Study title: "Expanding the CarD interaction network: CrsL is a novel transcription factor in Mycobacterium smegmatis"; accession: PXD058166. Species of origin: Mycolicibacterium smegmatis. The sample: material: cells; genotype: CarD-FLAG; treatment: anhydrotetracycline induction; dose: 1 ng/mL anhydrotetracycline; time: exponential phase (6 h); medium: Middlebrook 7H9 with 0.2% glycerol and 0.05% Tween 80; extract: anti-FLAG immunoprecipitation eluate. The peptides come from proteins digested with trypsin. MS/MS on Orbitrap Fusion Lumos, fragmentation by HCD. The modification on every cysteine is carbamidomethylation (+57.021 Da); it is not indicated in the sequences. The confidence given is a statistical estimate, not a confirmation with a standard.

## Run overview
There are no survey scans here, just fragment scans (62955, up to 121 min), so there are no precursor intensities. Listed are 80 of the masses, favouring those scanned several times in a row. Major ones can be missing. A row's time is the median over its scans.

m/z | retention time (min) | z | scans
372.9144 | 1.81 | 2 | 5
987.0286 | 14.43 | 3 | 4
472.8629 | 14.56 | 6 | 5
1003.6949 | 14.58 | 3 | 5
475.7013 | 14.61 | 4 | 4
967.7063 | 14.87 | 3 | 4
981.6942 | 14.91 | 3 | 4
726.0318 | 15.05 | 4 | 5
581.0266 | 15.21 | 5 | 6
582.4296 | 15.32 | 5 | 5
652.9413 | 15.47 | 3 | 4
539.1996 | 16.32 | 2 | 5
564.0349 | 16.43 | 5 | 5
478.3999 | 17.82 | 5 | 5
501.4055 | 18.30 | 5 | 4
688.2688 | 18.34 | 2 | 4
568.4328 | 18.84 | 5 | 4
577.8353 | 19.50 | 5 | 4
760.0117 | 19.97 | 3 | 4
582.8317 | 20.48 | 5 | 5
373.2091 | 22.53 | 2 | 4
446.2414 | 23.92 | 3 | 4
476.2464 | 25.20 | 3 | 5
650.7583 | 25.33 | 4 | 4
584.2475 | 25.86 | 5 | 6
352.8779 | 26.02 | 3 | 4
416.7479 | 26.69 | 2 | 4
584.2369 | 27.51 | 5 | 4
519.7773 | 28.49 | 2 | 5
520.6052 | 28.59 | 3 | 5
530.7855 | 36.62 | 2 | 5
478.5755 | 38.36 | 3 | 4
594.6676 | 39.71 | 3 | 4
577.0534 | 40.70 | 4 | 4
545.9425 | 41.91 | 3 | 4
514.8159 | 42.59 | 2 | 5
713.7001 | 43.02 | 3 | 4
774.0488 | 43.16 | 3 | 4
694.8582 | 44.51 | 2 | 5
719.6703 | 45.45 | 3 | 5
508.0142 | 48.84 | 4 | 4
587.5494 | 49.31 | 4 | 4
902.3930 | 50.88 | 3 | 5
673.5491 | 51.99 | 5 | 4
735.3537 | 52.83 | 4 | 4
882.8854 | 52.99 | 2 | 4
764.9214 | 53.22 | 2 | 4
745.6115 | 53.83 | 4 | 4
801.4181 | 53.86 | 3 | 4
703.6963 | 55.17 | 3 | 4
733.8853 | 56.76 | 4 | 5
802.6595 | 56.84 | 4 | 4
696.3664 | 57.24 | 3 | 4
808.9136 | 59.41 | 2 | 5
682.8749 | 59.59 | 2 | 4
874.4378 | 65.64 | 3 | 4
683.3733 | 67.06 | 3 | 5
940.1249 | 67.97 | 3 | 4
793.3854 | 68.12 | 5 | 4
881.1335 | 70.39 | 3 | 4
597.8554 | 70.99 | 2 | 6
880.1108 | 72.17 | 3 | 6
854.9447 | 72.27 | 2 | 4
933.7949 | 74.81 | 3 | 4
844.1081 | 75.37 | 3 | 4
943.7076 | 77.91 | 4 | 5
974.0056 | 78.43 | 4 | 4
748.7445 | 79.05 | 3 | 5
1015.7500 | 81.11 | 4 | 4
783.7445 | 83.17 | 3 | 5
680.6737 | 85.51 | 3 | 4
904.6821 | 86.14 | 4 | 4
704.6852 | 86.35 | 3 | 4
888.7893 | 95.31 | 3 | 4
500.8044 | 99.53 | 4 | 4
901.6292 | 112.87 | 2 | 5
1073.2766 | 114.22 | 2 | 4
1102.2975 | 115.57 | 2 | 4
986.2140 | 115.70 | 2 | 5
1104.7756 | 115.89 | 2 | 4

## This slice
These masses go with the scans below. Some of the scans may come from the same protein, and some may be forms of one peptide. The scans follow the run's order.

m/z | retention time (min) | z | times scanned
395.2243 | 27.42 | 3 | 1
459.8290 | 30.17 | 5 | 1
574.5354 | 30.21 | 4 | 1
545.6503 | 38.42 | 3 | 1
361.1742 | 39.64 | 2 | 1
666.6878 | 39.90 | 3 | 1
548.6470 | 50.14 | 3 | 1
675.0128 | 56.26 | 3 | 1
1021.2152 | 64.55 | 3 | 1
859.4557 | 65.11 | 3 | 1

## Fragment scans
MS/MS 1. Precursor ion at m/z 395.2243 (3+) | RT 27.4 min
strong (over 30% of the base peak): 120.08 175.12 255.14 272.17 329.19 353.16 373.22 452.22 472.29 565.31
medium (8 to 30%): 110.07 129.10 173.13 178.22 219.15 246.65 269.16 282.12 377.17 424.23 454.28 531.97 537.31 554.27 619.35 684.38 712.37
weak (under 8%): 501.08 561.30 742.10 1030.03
First choice: SGHAVLFVTPR
Posterior probability: 99%
Peak labels: 110.07 = immonium H | 120.08 = immonium F | 175.12 = y1 | 255.14 = y2-NH3 | 272.17 = y2 | 282.12 = b3 | 353.16 = b4 | 373.22 = y3 | 424.23 = a5 | 452.22 = b5 | 454.28 = y4-H2O | 472.29 = y4 | 537.31 = a6 | 565.31 = b6 | 619.35 = y5 | 684.38 = a7 | 712.37 = b7

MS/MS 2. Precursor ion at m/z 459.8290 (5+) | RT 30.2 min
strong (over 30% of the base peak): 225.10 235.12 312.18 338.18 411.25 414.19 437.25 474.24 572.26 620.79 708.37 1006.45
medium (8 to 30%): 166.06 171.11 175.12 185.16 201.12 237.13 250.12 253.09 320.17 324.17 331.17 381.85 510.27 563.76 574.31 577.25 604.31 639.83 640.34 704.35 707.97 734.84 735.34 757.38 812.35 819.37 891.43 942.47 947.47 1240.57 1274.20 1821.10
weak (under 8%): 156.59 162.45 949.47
First choice: ISHVINYDIPHDTESYVHR
Posterior probability: 99%
Peak labels: 156.59 = y2++ | 175.12 = y1 | 201.12 = b2 | 225.10 = int. SH | 235.12 = int. PH | 237.13 = int. HV | 253.09 = int. HD | 312.18 = y2 | 320.17 = b3-H2O | 324.17 = int. SHV | 331.17 = y5++ | 338.18 = b3 | 381.85 = y9+++ | 411.25 = y3 | 414.19 = y10+++ | 437.25 = b4 | 572.26 = y9++ | 574.31 = y4 | 620.79 = y10++ | 734.84 = y12++ | 735.34 = y12++ 13C | 891.43 = y7 | 942.47 = b8 | 1006.45 = y8 | 1240.57 = y10

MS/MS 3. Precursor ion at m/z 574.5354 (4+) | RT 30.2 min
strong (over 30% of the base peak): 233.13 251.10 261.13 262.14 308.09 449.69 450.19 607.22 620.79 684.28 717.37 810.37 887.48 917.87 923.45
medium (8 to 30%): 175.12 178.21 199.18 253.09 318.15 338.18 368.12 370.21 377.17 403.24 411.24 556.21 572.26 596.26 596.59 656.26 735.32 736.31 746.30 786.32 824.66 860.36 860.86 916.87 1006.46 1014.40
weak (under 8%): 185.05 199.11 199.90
The same neutral mass as scan 2, in a different charge state and at about the same time. Shared peaks include that scan's b3, y1, y3, y8, y9++ and y10++.
First choice: ISHVINYDIPHDTESYVHR
Posterior probability: 90%
Peak labels: 175.12 = y1 | 338.18 = b3 | 411.24 = y3 | 572.26 = y9++ | 620.79 = y10++ | 1006.46 = y8

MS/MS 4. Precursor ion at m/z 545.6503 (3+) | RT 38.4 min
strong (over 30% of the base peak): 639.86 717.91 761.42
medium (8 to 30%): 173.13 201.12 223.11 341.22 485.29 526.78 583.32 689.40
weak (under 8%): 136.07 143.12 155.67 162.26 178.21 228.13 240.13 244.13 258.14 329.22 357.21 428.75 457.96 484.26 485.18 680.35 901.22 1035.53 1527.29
First choice: ISGVLINLQPDRGPR
Posterior probability: 99%
Peak labels: 173.13 = a2 | 201.12 = b2 | 228.13 = int. IN | 240.13 = b3-H2O | 244.13 = int. SGV | 258.14 = b3 | 329.22 = a4 | 341.22 = int. LIN | 357.21 = b4 | 485.29 = y4 | 526.78 = y9++ | 583.32 = y10++ | 639.86 = y11++ | 680.35 = y6-NH3 | 689.40 = y12++ | 717.91 = y13++ | 761.42 = y14++ | 1035.53 = y9-NH3

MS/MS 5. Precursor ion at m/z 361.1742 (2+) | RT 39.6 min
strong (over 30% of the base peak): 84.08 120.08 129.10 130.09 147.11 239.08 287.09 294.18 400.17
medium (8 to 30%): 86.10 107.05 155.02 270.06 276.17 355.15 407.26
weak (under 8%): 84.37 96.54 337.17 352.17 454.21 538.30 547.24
First choice: none found

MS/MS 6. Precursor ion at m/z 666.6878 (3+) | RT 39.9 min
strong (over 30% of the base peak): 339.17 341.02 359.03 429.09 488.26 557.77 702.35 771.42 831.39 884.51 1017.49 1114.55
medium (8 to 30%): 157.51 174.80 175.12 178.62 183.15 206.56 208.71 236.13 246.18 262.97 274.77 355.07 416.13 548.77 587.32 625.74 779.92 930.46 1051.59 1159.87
First choice: SKLIEAELPSVEDVNAQR
Posterior probability: 99%
Peak labels: 175.12 = y1 | 488.26 = y4 | 548.77 = y10-H2O++ | 557.77 = y10++ | 587.32 = y5 | 702.35 = y6 | 771.42 = b7 | 831.39 = y7 | 884.51 = b8 | 930.46 = y8 | 1017.49 = y9 | 1114.55 = y10

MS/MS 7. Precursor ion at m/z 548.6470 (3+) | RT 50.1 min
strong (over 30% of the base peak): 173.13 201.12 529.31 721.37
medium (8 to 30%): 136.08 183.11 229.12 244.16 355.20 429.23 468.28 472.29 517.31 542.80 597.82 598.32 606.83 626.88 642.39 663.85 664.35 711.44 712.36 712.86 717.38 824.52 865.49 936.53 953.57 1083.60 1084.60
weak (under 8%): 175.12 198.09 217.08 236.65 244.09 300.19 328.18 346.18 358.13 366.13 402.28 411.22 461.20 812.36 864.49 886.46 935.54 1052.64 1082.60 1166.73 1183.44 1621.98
First choice: LDYSLVELPEKLPK
Posterior probability: 99%
Peak labels: 136.08 = immonium Y | 201.12 = a2 | 229.12 = b2 | 244.16 = y2 | 355.20 = int. PEK | 366.13 = int. DYS | 461.20 = b4-H2O | 468.28 = y8-H2O++ | 626.88 = y11++ | 711.44 = y6 | 824.52 = y7 | 936.53 = y8-NH3 | 953.57 = y8 | 1052.64 = y9
Likely co-fragmented peptide: TVVEVEVDEIGPSLR [z=3] - 175.12 = y1 | 300.19 = b3 | 429.23 = b4 | 472.29 = y4 | 529.31 = y5 | 642.39 = y6 | 886.46 = y8

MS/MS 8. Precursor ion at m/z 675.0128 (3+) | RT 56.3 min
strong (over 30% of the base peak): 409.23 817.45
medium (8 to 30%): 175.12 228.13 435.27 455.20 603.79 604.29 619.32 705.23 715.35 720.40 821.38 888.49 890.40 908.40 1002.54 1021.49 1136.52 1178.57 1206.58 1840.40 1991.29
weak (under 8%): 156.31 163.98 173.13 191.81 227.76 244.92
First choice: FRDSISDSLNAPGIDLFR
Posterior probability: 99%
Peak labels: 175.12 = y1 | 228.13 = int. LN | 409.23 = y7++ | 435.27 = y3 | 603.79 = b11++ | 619.32 = b5 | 720.40 = y6 | 817.45 = y7 | 821.38 = b7 | 888.49 = y8 | 890.40 = b8-H2O | 908.40 = b8 | 1002.54 = y9 | 1021.49 = b9 | 1178.57 = a11 | 1206.58 = b11

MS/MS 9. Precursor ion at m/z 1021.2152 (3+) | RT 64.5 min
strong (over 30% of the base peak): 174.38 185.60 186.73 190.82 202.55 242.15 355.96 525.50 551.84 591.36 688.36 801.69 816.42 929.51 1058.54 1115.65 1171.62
First choice: VLIHQPALSGVIQGQFSDLEIQAAEIER
Posterior probability: 90%
Peak labels: 242.15 = int. IQ | 591.36 = b5 | 688.36 = y6 | 816.42 = y7 | 929.51 = y8 | 1058.54 = y9 | 1115.65 = b11 | 1171.62 = y10

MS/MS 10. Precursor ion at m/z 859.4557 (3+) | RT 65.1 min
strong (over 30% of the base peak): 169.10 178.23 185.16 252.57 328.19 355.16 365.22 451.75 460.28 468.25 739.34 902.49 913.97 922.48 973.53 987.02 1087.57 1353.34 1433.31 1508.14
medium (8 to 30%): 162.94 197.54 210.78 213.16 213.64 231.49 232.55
First choice: unknown

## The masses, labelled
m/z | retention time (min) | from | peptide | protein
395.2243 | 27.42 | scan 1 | SGHAVLFVTPR | deaD
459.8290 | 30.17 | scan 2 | ISHVINYDIPHDTESYVHR | deaD
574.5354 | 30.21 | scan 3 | ISHVINYDIPHDTESYVHR | deaD
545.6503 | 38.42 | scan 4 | ISGVLINLQPDRGPR | deaD
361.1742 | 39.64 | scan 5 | unknown | -
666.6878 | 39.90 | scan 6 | SKLIEAELPSVEDVNAQR | deaD
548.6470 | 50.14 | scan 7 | LDYSLVELPEKLPK | deaD
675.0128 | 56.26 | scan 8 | FRDSISDSLNAPGIDLFR | deaD
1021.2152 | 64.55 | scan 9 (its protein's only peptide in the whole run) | VLIHQPALSGVIQGQFSDLEIQAAEIER | clpP (rests on one peptide)
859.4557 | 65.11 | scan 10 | unknown | -

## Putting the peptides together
- Scans 1, 2, 3, 4, 6, 7 and 8: 6 peptides of ATP-dependent RNA helicase DeaD (deaD, A0R2A4). These scans cover residues 329-347, 357-367, 381-398, 402-419, 525-538 and 549-563 of its 581 residues.